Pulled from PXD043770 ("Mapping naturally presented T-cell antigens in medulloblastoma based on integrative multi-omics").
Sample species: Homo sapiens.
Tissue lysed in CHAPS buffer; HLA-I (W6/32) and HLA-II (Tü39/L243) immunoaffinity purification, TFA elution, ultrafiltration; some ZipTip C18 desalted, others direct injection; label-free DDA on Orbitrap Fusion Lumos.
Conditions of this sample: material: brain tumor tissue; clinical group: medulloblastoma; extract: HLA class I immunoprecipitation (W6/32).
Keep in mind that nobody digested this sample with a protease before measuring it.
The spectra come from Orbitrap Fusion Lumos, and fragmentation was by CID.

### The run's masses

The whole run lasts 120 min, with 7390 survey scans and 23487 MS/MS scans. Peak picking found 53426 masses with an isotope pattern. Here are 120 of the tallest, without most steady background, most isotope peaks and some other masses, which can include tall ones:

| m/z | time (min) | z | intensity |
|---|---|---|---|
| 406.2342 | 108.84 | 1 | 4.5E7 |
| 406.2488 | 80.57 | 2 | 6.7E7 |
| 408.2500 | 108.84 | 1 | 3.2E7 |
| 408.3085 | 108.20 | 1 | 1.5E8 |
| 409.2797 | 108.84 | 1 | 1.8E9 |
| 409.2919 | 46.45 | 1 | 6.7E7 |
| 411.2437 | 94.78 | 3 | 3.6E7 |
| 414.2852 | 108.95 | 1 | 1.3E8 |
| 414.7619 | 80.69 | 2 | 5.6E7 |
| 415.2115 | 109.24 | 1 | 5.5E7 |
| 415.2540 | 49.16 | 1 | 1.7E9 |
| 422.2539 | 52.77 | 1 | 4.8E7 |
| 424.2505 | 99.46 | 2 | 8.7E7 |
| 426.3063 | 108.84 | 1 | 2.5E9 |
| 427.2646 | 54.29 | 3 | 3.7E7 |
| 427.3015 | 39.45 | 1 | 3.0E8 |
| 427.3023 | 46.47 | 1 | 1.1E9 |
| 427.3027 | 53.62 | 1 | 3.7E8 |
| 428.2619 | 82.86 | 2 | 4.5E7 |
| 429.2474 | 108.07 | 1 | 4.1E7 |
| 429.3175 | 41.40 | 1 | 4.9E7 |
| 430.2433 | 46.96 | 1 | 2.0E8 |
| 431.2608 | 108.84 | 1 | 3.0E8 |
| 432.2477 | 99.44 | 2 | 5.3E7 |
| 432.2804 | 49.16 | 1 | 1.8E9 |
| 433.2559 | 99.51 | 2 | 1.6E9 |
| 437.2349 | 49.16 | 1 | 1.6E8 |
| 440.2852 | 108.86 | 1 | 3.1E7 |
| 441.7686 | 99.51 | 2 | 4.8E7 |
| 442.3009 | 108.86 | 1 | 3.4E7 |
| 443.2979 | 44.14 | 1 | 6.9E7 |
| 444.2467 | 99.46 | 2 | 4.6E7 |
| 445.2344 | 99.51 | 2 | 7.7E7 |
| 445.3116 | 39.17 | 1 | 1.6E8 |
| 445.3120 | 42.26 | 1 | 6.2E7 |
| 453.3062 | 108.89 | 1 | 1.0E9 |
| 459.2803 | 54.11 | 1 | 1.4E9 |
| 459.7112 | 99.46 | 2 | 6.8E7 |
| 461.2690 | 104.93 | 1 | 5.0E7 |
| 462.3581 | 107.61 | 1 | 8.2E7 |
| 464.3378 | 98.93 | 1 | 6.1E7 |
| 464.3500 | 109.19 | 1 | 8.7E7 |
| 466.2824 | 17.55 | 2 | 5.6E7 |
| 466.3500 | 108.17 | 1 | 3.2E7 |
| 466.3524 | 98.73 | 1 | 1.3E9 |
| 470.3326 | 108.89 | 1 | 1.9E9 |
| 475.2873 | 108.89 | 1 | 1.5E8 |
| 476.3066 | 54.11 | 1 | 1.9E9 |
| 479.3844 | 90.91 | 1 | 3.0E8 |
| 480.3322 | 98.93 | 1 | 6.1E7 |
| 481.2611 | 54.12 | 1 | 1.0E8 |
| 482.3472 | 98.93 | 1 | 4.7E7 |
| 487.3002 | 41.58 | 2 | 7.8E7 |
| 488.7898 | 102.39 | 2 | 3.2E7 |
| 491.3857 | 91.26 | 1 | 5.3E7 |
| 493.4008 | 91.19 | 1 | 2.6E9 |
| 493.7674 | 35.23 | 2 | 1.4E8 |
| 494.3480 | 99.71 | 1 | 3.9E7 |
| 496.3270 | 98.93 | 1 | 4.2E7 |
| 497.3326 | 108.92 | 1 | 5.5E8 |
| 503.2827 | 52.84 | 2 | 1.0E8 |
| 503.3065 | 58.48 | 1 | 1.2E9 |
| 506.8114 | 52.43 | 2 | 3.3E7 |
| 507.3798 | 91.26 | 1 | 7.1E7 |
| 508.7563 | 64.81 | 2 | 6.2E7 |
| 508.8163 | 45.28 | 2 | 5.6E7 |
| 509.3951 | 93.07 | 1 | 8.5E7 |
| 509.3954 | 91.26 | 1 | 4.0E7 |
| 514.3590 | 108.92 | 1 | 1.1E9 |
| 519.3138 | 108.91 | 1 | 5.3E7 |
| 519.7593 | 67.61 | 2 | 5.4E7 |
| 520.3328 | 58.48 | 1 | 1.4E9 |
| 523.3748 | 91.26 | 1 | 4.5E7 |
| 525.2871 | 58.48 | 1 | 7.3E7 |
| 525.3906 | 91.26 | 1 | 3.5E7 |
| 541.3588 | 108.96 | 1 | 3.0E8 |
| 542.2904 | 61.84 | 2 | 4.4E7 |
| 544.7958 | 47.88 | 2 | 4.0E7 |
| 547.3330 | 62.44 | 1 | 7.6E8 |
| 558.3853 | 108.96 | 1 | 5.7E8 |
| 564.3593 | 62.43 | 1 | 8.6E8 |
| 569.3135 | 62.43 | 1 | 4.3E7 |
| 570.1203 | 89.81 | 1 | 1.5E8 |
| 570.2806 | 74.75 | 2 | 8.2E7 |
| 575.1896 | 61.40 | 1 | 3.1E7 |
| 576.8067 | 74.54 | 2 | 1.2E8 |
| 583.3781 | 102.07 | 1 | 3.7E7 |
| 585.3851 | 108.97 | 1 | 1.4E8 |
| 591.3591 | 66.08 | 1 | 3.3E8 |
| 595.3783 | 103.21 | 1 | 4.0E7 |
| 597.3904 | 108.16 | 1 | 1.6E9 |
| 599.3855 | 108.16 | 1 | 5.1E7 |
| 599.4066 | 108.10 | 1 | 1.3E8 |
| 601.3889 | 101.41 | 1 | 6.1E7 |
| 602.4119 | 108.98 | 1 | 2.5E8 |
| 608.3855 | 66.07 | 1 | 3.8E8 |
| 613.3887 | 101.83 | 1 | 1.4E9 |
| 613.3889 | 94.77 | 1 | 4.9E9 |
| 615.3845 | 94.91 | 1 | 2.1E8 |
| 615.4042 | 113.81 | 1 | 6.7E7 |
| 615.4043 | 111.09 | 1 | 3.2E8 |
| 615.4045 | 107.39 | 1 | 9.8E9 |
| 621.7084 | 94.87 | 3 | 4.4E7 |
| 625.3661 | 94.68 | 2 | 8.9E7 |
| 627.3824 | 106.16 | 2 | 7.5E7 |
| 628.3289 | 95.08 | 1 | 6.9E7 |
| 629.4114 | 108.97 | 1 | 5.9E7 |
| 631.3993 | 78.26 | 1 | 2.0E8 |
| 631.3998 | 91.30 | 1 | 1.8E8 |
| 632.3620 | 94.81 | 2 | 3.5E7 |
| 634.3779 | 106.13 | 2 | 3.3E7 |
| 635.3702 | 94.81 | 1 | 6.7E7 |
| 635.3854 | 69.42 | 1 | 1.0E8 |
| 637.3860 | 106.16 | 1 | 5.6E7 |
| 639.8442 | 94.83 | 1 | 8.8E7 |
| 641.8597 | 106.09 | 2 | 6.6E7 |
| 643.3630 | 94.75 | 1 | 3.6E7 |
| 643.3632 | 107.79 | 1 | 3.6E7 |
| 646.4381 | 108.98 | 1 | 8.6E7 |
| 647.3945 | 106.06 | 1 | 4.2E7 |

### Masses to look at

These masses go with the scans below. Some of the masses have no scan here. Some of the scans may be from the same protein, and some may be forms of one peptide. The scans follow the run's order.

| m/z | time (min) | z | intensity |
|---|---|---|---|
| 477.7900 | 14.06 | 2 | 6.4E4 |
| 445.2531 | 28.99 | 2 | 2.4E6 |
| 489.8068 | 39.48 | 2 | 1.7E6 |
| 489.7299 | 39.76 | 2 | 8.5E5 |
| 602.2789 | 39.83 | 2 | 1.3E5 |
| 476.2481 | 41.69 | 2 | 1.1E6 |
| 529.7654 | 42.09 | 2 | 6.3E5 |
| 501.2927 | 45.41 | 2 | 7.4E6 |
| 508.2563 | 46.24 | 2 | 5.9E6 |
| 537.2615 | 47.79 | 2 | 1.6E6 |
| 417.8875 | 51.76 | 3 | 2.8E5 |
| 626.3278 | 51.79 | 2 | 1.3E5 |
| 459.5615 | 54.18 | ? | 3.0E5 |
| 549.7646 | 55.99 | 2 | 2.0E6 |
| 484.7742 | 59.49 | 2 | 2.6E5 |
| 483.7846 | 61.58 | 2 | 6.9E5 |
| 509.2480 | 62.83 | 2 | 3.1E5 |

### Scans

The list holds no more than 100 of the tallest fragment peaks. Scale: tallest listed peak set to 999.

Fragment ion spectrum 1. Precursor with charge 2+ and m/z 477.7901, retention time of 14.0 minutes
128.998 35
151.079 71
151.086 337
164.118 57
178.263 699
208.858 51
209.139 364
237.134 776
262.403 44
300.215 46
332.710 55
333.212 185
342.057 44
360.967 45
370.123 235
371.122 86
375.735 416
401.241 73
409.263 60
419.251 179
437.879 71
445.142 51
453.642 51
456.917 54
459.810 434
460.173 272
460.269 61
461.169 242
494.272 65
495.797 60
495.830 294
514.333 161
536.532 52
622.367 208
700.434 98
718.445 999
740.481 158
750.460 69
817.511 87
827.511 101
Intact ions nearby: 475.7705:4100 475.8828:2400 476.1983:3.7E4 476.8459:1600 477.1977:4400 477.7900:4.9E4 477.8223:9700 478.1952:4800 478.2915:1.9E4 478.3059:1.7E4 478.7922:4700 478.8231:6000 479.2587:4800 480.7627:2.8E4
Annotation: [(718.445, "y7"), (237.134, "b2"), (375.735, "b7 2+"), (209.139, "a2"), (622.367, "b6"), (333.212, "y3"), (419.251, "b8 2+"), (700.434, "y7-H2O"), (817.511, "y8"), (750.460, "b7"), (494.272, "b5"), (409.263, "y8 2+")]
Putative IDs:
- HVASVKKSV	0.99

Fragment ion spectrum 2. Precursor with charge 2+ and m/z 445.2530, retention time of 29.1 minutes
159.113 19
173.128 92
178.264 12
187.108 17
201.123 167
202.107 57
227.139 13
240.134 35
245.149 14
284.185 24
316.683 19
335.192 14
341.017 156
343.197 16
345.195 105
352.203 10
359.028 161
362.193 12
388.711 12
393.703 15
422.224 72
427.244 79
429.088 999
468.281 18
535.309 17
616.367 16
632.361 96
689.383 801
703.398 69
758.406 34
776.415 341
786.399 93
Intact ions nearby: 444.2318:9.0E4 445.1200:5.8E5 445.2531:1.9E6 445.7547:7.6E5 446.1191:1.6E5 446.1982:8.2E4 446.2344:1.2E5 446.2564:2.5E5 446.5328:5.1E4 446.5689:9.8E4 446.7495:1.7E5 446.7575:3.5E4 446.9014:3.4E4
Annotation: [(689.383, "y7"), (776.415, "y8"), (201.123, "b2"), (345.195, "y7 2+"), (632.361, "y6"), (173.128, "a2"), (422.224, "y4"), (240.134, "b3-H2O"), (758.406, "y8-H2O"), (316.683, "y6 2+"), (468.281, "b5"), (535.309, "y5"), (335.192, "y3"), (388.711, "y8 2+")]
Putative IDs:
- ISGPISTSK	0.99

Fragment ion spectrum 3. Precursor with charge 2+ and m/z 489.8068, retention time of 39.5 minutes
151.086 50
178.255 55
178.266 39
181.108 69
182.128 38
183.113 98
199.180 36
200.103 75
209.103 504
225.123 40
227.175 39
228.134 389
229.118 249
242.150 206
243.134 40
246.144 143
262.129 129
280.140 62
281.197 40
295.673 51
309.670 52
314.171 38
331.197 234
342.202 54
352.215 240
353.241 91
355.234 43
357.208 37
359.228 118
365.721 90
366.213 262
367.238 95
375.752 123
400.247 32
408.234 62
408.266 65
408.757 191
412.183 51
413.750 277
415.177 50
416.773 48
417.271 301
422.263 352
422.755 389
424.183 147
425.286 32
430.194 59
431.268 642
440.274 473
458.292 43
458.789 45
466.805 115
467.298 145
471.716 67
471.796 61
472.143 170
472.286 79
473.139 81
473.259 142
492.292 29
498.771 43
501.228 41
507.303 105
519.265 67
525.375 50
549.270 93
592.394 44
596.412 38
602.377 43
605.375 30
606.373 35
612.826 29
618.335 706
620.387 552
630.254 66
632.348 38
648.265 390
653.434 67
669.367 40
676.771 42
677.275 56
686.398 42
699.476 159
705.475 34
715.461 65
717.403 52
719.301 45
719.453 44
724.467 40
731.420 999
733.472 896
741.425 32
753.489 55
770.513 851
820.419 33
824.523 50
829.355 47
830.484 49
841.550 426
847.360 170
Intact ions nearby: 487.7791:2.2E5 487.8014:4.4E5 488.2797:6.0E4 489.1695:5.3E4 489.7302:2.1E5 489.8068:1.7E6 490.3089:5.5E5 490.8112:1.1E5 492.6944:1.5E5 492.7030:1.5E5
Annotation: [(733.472, "b7"), (770.513, "y7"), (431.268, "b8 2+"), (620.387, "b6"), (209.103, "b2"), (841.550, "y8"), (228.134, "y2-H2O"), (422.755, "b8-NH3 2+"), (422.263, "b8-H2O 2+"), (229.118, "y2-NH3"), (242.150, "internal LQ"), (699.476, "y6"), (246.144, "y2"), (262.129, "b3-H2O"), (359.228, "y3"), (507.303, "b5"), (367.238, "b7 2+"), (181.108, "a2"), (715.461, "b7-H2O"), (280.140, "b3"), (408.234, "b4"), (753.489, "y7-NH3"), (342.202, "y3-NH3"), (824.523, "y8-NH3"), (592.394, "a6"), (602.377, "b6-H2O"), (355.234, "internal ILQ"), (227.175, "internal IL"), (199.180, "internal IL-CO"), (705.475, "a7")]
Putative IDs:
- HAAKVILQV	0.99

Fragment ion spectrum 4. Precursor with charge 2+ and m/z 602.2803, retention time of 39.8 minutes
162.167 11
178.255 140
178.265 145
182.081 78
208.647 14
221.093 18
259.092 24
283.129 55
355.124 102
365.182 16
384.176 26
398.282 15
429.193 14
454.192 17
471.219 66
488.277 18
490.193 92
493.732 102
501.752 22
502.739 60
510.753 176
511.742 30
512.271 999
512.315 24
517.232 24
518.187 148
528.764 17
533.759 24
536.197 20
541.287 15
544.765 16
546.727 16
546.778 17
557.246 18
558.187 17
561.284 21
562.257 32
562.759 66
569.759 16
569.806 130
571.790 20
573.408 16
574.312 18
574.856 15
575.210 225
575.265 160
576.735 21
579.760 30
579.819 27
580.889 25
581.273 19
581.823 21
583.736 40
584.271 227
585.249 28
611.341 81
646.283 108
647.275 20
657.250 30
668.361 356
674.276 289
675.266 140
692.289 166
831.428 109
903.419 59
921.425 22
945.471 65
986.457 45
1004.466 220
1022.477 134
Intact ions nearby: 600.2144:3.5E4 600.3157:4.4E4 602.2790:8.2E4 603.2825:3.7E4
Annotation: [(512.271, "y4"), (668.361, "y6"), (674.276, "b6-H2O"), (575.210, "b5-H2O"), (1004.466, "b9-H2O"), (692.289, "b6"), (518.187, "b4-H2O"), (675.266, "b6-NH3"), (1022.477, "b9"), (831.428, "y7"), (355.124, "b3-H2O"), (611.341, "y5"), (182.081, "y1"), (945.471, "y8"), (502.739, "b9-H2O 2+"), (903.419, "b8-H2O"), (283.129, "y2"), (511.742, "b9 2+"), (384.176, "y3"), (259.092, "b2"), (921.425, "b8"), (536.197, "b4"), (221.093, "internal YG")]
Putative IDs:
- EENYGVKTTY	0.99

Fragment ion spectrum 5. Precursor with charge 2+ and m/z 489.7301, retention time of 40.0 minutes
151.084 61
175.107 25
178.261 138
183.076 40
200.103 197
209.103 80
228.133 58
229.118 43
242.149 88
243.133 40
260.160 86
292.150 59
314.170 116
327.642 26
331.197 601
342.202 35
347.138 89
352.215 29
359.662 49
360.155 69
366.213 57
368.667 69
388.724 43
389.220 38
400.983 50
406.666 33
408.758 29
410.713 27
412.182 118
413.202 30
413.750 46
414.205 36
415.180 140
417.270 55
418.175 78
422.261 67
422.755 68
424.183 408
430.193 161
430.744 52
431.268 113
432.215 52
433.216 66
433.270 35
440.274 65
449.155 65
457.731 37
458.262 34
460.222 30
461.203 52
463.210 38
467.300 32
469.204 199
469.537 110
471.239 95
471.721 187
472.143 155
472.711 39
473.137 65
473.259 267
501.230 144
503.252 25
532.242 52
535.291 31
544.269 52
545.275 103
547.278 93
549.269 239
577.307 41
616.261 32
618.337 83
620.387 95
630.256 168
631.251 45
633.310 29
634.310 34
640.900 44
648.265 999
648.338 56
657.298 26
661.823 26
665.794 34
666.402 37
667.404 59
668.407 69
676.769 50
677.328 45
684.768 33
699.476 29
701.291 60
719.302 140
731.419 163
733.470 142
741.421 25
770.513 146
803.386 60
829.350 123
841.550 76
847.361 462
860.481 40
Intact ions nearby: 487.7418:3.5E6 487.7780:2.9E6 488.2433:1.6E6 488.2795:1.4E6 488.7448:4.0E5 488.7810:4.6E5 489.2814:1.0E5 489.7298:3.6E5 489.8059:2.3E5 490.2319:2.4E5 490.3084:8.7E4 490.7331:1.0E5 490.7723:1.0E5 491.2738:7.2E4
Annotation: [(648.265, "b6"), (331.197, "y3"), (847.361, "b8"), (549.269, "y5"), (630.256, "b6-H2O"), (430.193, "b4"), (501.230, "b5"), (719.302, "b7"), (829.350, "b8-H2O"), (412.182, "b4-H2O"), (314.170, "y3-NH3"), (347.138, "internal QAM(ox)"), (242.149, "y2-H2O"), (260.160, "y2"), (418.175, "internal AQAM(ox)"), (701.291, "b7-H2O"), (532.242, "y5-NH3"), (461.203, "y4-NH3"), (677.328, "y6"), (243.133, "y2-NH3"), (457.731, "precursor-CH4SO 2+"), (460.222, "y4-H2O")]
Putative IDs:
- ETAQAM(ox)AQL	0.99
Probable co-eluting peptide: HAAKVILQV (2+, m/z 489.81): b2 209.103, b6 620.387, y6 699.476, b7 733.470, y7 770.513, y8 841.550

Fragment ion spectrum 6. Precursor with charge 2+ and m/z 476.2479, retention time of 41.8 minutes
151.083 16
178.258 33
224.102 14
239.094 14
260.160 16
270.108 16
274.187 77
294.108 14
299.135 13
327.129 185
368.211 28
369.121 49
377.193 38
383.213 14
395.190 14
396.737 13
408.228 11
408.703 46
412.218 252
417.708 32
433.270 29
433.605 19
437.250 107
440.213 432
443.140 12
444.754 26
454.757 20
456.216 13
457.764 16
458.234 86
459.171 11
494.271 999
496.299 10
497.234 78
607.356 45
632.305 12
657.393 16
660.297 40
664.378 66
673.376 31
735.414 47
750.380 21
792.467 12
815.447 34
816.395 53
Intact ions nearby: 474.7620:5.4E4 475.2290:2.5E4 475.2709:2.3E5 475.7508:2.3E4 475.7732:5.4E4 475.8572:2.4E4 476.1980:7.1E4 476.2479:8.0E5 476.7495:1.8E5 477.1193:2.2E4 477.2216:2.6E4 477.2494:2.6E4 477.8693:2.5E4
Annotation: [(494.271, "y4"), (440.213, "b5-H2O"), (327.129, "b4-H2O"), (437.250, "y3"), (497.234, "b6-H2O"), (274.187, "y2"), (664.378, "y6"), (816.395, "b8-H2O"), (735.414, "y7"), (408.703, "b8-H2O 2+"), (607.356, "y5"), (660.297, "b7-H2O"), (377.193, "internal GYR"), (417.708, "b8 2+"), (368.211, "y7 2+"), (270.108, "b3-H2O")]
Putative IDs:
- ESAGLGYRV	0.99

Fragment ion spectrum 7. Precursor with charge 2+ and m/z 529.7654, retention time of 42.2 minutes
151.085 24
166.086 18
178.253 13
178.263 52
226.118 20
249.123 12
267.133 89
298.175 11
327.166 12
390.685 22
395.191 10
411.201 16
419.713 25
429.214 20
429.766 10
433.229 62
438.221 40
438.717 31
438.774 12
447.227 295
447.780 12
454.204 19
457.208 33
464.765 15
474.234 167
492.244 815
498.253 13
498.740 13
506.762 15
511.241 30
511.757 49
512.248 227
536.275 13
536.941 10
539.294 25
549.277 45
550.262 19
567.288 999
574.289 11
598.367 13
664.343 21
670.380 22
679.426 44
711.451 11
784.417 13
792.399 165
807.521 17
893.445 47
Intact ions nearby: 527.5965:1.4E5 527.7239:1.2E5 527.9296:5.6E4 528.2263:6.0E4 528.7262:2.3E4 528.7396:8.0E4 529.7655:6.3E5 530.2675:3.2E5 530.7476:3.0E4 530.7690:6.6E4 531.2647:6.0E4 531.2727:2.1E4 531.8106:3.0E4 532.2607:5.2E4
Annotation: [(567.288, "b5"), (492.244, "y4"), (447.227, "b8 2+"), (474.234, "y4-H2O"), (792.399, "b7"), (267.133, "y2"), (893.445, "b8"), (549.277, "b5-H2O"), (438.221, "b8-H2O 2+"), (438.717, "b8-NH3 2+"), (419.713, "y7-H2O 2+"), (539.294, "a5"), (664.343, "b6"), (226.118, "internal PQ"), (550.262, "b5-NH3"), (454.204, "b4"), (166.086, "y1"), (249.123, "y2-H2O"), (327.166, "internal PQT"), (395.191, "y3")]
Putative IDs:
- TTHNIPQTF	0.99

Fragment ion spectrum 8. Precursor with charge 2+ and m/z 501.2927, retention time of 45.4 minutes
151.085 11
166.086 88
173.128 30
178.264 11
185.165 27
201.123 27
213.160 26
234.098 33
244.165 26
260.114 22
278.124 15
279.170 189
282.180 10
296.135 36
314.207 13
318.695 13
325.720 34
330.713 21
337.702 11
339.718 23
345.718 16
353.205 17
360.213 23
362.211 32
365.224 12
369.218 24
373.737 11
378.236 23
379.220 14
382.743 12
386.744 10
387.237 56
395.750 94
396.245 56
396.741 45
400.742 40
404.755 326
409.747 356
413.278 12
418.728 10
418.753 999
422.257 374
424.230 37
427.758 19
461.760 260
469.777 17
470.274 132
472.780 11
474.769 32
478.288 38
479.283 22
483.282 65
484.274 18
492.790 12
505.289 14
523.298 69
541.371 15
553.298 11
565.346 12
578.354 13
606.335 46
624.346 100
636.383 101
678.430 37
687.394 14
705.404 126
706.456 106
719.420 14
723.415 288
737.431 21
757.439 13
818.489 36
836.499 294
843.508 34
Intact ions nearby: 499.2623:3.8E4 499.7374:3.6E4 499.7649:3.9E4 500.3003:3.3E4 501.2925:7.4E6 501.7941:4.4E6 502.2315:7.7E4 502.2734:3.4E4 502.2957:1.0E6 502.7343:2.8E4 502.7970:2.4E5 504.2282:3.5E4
Annotation: [(418.753, "b8 2+"), (422.257, "y7 2+"), (409.747, "b8-H2O 2+"), (836.499, "b8"), (723.415, "b7"), (279.170, "y2"), (705.404, "b7-H2O"), (706.456, "y6"), (624.346, "b6"), (166.086, "y1"), (523.298, "b5"), (606.335, "b6-H2O"), (424.230, "b4"), (818.489, "b8-H2O"), (296.135, "b3"), (843.508, "y7"), (362.211, "b7 2+"), (173.128, "internal VT-CO"), (185.165, "internal VL-CO"), (201.123, "internal VT"), (213.160, "internal VL"), (378.236, "y3"), (479.283, "y4"), (353.205, "b7-H2O 2+"), (278.124, "b3-H2O"), (505.289, "b5-H2O"), (578.354, "y5"), (314.207, "internal TVL"), (413.278, "internal VTVL"), (472.780, "y8 2+")]
Putative IDs:
- GTHKVTVLF	0.99

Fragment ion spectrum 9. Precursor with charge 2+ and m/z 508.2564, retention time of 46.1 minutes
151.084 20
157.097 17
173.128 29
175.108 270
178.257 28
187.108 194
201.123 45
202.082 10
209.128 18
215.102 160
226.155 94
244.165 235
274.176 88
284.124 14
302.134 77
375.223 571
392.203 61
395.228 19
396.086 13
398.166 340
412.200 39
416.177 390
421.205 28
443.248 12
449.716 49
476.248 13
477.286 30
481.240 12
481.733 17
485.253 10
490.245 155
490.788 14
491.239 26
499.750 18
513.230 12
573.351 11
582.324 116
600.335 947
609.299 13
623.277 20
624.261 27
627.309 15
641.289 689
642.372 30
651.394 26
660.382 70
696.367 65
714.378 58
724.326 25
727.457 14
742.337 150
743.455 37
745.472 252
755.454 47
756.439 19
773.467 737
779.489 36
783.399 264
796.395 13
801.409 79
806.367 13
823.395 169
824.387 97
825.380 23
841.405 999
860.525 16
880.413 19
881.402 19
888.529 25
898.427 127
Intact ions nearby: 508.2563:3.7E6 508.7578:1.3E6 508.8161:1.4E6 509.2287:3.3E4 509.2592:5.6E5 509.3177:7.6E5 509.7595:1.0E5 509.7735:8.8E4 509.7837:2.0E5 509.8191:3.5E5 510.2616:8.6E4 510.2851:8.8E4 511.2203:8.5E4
Annotation: [(841.405, "b8"), (600.335, "y6"), (641.289, "b6"), (375.223, "y4"), (416.177, "b4"), (398.166, "b4-H2O"), (175.108, "y2"), (783.399, "y8-H2O"), (187.108, "a2"), (823.395, "b8-H2O"), (215.102, "b2"), (742.337, "b7"), (898.427, "b9"), (582.324, "y6-H2O"), (274.176, "y3"), (801.409, "y8"), (302.134, "b3"), (696.367, "y7-H2O"), (714.378, "y7"), (201.123, "internal TV"), (173.128, "internal TV-CO"), (624.261, "b6-NH3"), (724.326, "b7-H2O"), (623.277, "b6-H2O"), (880.413, "b9-H2O"), (881.402, "b9-NH3"), (157.097, "y2-H2O"), (284.124, "b3-H2O"), (513.230, "b5"), (202.082, "internal SN")]
Putative IDs:
- DVSNPQTVGV	0.99
Probable co-eluting peptide: RLFVGSIPK (2+, m/z 508.82): y2 244.165, b5 573.351, b6 660.382, b7 773.467, y8 860.525

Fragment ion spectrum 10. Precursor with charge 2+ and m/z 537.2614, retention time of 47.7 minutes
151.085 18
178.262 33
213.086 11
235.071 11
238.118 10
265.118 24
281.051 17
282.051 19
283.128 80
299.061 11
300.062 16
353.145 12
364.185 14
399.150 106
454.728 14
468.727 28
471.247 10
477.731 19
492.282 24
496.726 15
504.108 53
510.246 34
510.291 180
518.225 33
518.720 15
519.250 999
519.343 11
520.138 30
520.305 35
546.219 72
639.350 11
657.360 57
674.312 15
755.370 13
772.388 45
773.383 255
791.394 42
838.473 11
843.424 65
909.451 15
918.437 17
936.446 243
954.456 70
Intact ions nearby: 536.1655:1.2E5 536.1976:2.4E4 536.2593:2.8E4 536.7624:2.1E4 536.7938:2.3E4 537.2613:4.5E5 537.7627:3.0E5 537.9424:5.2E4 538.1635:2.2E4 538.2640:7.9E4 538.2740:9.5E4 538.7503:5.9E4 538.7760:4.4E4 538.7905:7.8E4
Annotation: [(773.383, "b7-H2O"), (936.446, "b8-H2O"), (510.291, "y4"), (399.150, "b4-H2O"), (283.128, "y2"), (546.219, "b5-H2O"), (954.456, "b8"), (843.424, "y7"), (657.360, "y5"), (772.388, "y6"), (791.394, "b7"), (468.727, "b8-H2O 2+"), (492.282, "y4-H2O"), (265.118, "y2-H2O"), (477.731, "b8 2+"), (674.312, "b6-H2O"), (364.185, "y3-H2O"), (639.350, "y5-H2O"), (213.086, "b2-H2O")]
Putative IDs:
- ETADFKVYT	0.99

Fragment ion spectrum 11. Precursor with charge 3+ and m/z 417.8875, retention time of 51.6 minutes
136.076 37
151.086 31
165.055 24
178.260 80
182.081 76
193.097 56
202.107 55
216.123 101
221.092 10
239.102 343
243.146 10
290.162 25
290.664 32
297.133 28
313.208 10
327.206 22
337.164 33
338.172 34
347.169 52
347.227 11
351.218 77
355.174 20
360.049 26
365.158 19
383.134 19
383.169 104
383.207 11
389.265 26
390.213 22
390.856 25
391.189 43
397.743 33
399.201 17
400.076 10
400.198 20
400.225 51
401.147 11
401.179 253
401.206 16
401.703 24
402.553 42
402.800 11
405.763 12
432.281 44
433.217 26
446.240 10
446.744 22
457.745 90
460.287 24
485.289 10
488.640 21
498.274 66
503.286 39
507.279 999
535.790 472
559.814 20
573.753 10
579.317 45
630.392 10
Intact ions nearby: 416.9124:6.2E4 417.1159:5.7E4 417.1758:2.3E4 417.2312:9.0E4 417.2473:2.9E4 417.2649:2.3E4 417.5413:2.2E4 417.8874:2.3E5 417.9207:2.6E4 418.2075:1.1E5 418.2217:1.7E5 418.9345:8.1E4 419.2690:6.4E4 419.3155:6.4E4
Annotation: [(507.279, "b8 2+"), (535.790, "b9 2+"), (239.102, "y2"), (457.745, "b7 2+"), (182.081, "y1"), (498.274, "b8-H2O 2+"), (136.076, "Y immonium"), (338.172, "y3"), (433.217, "b3"), (401.206, "b6 2+"), (221.092, "y2-H2O")]
Putative IDs:
- REFPDRLVGY	0.99

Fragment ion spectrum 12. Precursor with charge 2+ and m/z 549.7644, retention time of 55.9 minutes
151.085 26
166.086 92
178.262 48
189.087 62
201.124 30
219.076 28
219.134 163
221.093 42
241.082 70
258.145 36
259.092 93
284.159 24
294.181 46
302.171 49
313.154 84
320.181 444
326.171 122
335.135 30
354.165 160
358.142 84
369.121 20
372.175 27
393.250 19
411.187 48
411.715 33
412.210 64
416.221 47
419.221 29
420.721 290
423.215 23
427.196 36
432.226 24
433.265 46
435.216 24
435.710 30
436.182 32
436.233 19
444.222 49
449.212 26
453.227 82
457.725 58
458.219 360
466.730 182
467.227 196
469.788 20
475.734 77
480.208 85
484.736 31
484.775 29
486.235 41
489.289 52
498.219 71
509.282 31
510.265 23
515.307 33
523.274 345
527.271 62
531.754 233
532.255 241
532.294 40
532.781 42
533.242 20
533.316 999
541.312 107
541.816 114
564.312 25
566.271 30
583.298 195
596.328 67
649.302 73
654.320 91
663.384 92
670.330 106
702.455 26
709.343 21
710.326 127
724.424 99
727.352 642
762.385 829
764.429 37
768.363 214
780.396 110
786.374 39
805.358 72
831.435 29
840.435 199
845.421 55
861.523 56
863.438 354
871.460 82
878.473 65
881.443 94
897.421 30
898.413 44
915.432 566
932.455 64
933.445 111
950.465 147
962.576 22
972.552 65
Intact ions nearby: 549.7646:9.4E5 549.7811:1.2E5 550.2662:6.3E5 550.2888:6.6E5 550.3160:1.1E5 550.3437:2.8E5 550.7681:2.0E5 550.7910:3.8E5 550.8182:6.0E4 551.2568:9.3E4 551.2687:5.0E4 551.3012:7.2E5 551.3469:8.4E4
Annotation: [(727.352, "y6"), (915.432, "b8-H2O"), (458.219, "b8-H2O 2+"), (420.721, "y7 2+"), (768.363, "b7-H2O"), (840.435, "y7"), (467.227, "b8 2+"), (583.298, "y4"), (354.165, "b3-H2O"), (710.326, "y6-NH3"), (933.445, "b8"), (670.330, "y5"), (259.092, "b2"), (166.086, "y1"), (654.320, "b6-H2O"), (313.154, "y2"), (498.219, "b5-H2O"), (241.082, "b2-H2O"), (412.210, "y7-NH3 2+"), (411.187, "b4-H2O"), (786.374, "b7"), (427.196, "y3"), (258.145, "internal IGS"), (411.715, "y7-H2O 2+"), (566.271, "y4-NH3"), (372.175, "b3"), (709.343, "y6-H2O")]
Putative IDs:
- EEIGSRNFF	0.99
Probable co-eluting peptide: EVM(ox)KYITSL (2+, m/z 550.29): y2 219.134, y3 320.181, y4 433.265, y5 596.328, y6 724.424, b6 780.396, y7 871.460, b7 881.443

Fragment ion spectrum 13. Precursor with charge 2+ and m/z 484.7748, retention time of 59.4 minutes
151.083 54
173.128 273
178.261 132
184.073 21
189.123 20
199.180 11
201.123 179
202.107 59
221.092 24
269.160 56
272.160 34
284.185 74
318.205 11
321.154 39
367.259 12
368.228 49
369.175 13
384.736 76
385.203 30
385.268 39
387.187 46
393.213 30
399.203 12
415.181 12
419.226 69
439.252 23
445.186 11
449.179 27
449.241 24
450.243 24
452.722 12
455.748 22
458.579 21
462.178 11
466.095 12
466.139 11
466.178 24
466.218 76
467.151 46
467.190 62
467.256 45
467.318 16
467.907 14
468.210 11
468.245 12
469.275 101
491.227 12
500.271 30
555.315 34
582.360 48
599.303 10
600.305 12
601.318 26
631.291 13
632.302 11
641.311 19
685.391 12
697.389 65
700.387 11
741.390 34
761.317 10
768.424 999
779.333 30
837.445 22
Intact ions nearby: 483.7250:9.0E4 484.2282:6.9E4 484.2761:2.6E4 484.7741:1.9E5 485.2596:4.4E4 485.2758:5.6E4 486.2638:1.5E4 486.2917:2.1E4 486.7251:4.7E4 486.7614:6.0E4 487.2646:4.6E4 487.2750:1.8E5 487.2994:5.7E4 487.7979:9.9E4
Annotation: [(768.424, "y7"), (173.128, "a2"), (201.123, "b2"), (469.275, "y4"), (419.226, "b8 2+"), (697.389, "y6"), (269.160, "y2"), (368.228, "y3"), (582.360, "y5"), (387.187, "b4"), (272.160, "b3"), (500.271, "b5"), (601.318, "b6"), (837.445, "b8"), (369.175, "b4-H2O"), (700.387, "b7")]
Putative IDs:
- TVADITVHI	0.99

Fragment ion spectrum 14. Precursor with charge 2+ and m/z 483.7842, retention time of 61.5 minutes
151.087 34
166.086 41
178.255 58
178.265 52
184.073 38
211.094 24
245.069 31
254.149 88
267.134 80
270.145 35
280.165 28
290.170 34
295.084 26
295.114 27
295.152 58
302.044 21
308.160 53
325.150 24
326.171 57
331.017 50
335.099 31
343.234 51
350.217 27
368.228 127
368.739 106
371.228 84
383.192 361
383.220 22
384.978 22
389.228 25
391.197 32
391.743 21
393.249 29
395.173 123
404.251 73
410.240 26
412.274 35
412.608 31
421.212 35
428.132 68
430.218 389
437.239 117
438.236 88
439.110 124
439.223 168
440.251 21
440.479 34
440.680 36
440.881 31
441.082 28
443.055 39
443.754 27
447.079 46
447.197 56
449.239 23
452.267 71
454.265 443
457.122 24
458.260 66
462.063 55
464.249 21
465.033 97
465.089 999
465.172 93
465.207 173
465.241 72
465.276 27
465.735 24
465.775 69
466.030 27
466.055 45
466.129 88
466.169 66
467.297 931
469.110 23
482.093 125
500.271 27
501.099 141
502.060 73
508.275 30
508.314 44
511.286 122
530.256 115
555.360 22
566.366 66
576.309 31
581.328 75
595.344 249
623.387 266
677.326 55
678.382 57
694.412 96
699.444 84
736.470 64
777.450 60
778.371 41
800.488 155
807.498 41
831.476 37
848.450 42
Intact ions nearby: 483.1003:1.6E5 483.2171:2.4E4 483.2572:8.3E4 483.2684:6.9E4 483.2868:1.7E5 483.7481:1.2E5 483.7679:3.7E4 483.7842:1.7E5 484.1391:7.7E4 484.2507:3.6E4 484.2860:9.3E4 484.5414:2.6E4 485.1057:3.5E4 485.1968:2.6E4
Annotation: [(467.297, "y4"), (383.192, "b4-H2O"), (623.387, "y6"), (368.228, "y3"), (368.739, "y7 2+"), (581.328, "b6-H2O"), (566.366, "y5"), (736.470, "y7"), (326.171, "b3-H2O"), (831.476, "b8-H2O"), (350.217, "y3-H2O"), (500.271, "b5")]
Putative IDs:
- ETIGVVHLV	0.99
Probable co-eluting peptide: GTLVSKITF (2+, m/z 483.29): y1 166.086, y2 267.134, b4 371.228, b5 458.260, y4 508.314, y5 595.344, y6 694.412, b7 699.444, b8 800.488, y7 807.498

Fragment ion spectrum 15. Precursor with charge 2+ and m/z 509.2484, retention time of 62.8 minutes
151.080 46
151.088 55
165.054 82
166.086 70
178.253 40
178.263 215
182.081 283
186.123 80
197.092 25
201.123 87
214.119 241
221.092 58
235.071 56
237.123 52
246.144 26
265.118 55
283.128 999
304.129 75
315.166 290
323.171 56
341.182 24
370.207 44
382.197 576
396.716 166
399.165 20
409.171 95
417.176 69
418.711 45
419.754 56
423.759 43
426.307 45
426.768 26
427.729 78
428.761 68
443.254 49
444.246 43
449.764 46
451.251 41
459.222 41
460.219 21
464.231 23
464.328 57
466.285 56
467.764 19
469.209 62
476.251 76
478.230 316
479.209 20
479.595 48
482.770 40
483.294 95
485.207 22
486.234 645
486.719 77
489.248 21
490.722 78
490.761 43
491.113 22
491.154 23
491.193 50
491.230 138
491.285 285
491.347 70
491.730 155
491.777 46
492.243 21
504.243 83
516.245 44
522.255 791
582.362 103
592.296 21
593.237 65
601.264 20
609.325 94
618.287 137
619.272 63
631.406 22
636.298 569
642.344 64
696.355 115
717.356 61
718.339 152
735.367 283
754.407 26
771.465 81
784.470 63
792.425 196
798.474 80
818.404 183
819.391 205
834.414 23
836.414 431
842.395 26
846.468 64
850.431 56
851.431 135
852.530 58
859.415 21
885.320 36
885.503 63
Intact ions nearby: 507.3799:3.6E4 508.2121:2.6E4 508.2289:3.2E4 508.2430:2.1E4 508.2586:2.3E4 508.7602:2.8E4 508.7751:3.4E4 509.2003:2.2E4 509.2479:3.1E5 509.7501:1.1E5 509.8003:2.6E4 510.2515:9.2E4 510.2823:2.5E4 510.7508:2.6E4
Annotation: [(283.128, "y2"), (522.255, "b5"), (382.197, "y3"), (636.298, "b6"), (836.414, "b8"), (478.230, "y4-H2O"), (315.166, "internal SLN"), (182.081, "y1"), (735.367, "b7"), (214.119, "internal NV"), (819.391, "b8-NH3"), (818.404, "b8-H2O"), (718.339, "b7-NH3"), (618.287, "b6-H2O"), (696.355, "y6"), (409.171, "b4"), (609.325, "y5"), (201.123, "internal SL"), (504.243, "b5-H2O"), (186.123, "internal NV-CO"), (304.129, "b3-H2O"), (619.272, "b6-NH3"), (717.356, "b7-H2O"), (265.118, "y2-H2O"), (842.395, "y7-NH3"), (592.296, "y5-NH3"), (859.415, "y7"), (479.209, "y4-NH3")]
Putative IDs:
- GTYSLNVTY	0.99

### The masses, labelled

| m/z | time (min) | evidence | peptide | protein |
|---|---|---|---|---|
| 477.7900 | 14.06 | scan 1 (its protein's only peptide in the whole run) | HVASVKKSV | EML4 (rests on one peptide) |
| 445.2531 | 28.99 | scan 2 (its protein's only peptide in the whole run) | ISGPISTSK | SPECC1L (rests on one peptide) |
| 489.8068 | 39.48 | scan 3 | HAAKVILQV | RNF213 |
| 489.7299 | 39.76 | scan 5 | ETAQAM(ox)AQL | EXT2 |
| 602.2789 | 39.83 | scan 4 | EENYGVKTTY | ATXN2L |
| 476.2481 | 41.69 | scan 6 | ESAGLGYRV | RNF213 |
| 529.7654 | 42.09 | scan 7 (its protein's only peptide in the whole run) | TTHNIPQTF | PRDM2 (rests on one peptide) |
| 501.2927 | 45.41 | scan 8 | GTHKVTVLF | FLNA |
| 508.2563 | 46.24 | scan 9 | DVSNPQTVGV | SNX3 |
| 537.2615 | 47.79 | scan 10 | ETADFKVYT | FLNA |
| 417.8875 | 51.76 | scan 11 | REFPDRLVGY | EXT2 |
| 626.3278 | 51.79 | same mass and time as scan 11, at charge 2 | REFPDRLVGY | EXT2 |
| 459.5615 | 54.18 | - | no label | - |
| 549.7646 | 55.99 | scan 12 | EEIGSRNFF | PXN |
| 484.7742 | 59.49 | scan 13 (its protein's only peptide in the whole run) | TVADITVHI | FAT1 (rests on one peptide) |
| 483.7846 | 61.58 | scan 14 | ETIGVVHLV | RNF213 |
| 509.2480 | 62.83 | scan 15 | GTYSLNVTY | FLNA |

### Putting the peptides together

- Scans 3, 6 and 14: 3 peptides of E3 ubiquitin-protein ligase RNF213 (RNF213, Q63HN8). These scans cover residues 1354-1362, 2539-2547 and 4637-4645 of its 5207 residues.
- Scans 5 and 11: 2 peptides of Exostosin-2 (EXT2, Q93063). These scans cover residues 169-177 and 557-566 of its 718 residues.
- Scans 8, 10 and 15: 3 peptides of Filamin-A (FLNA, P21333). These scans cover residues 352-360, 499-507 and 1420-1428 of its 2647 residues.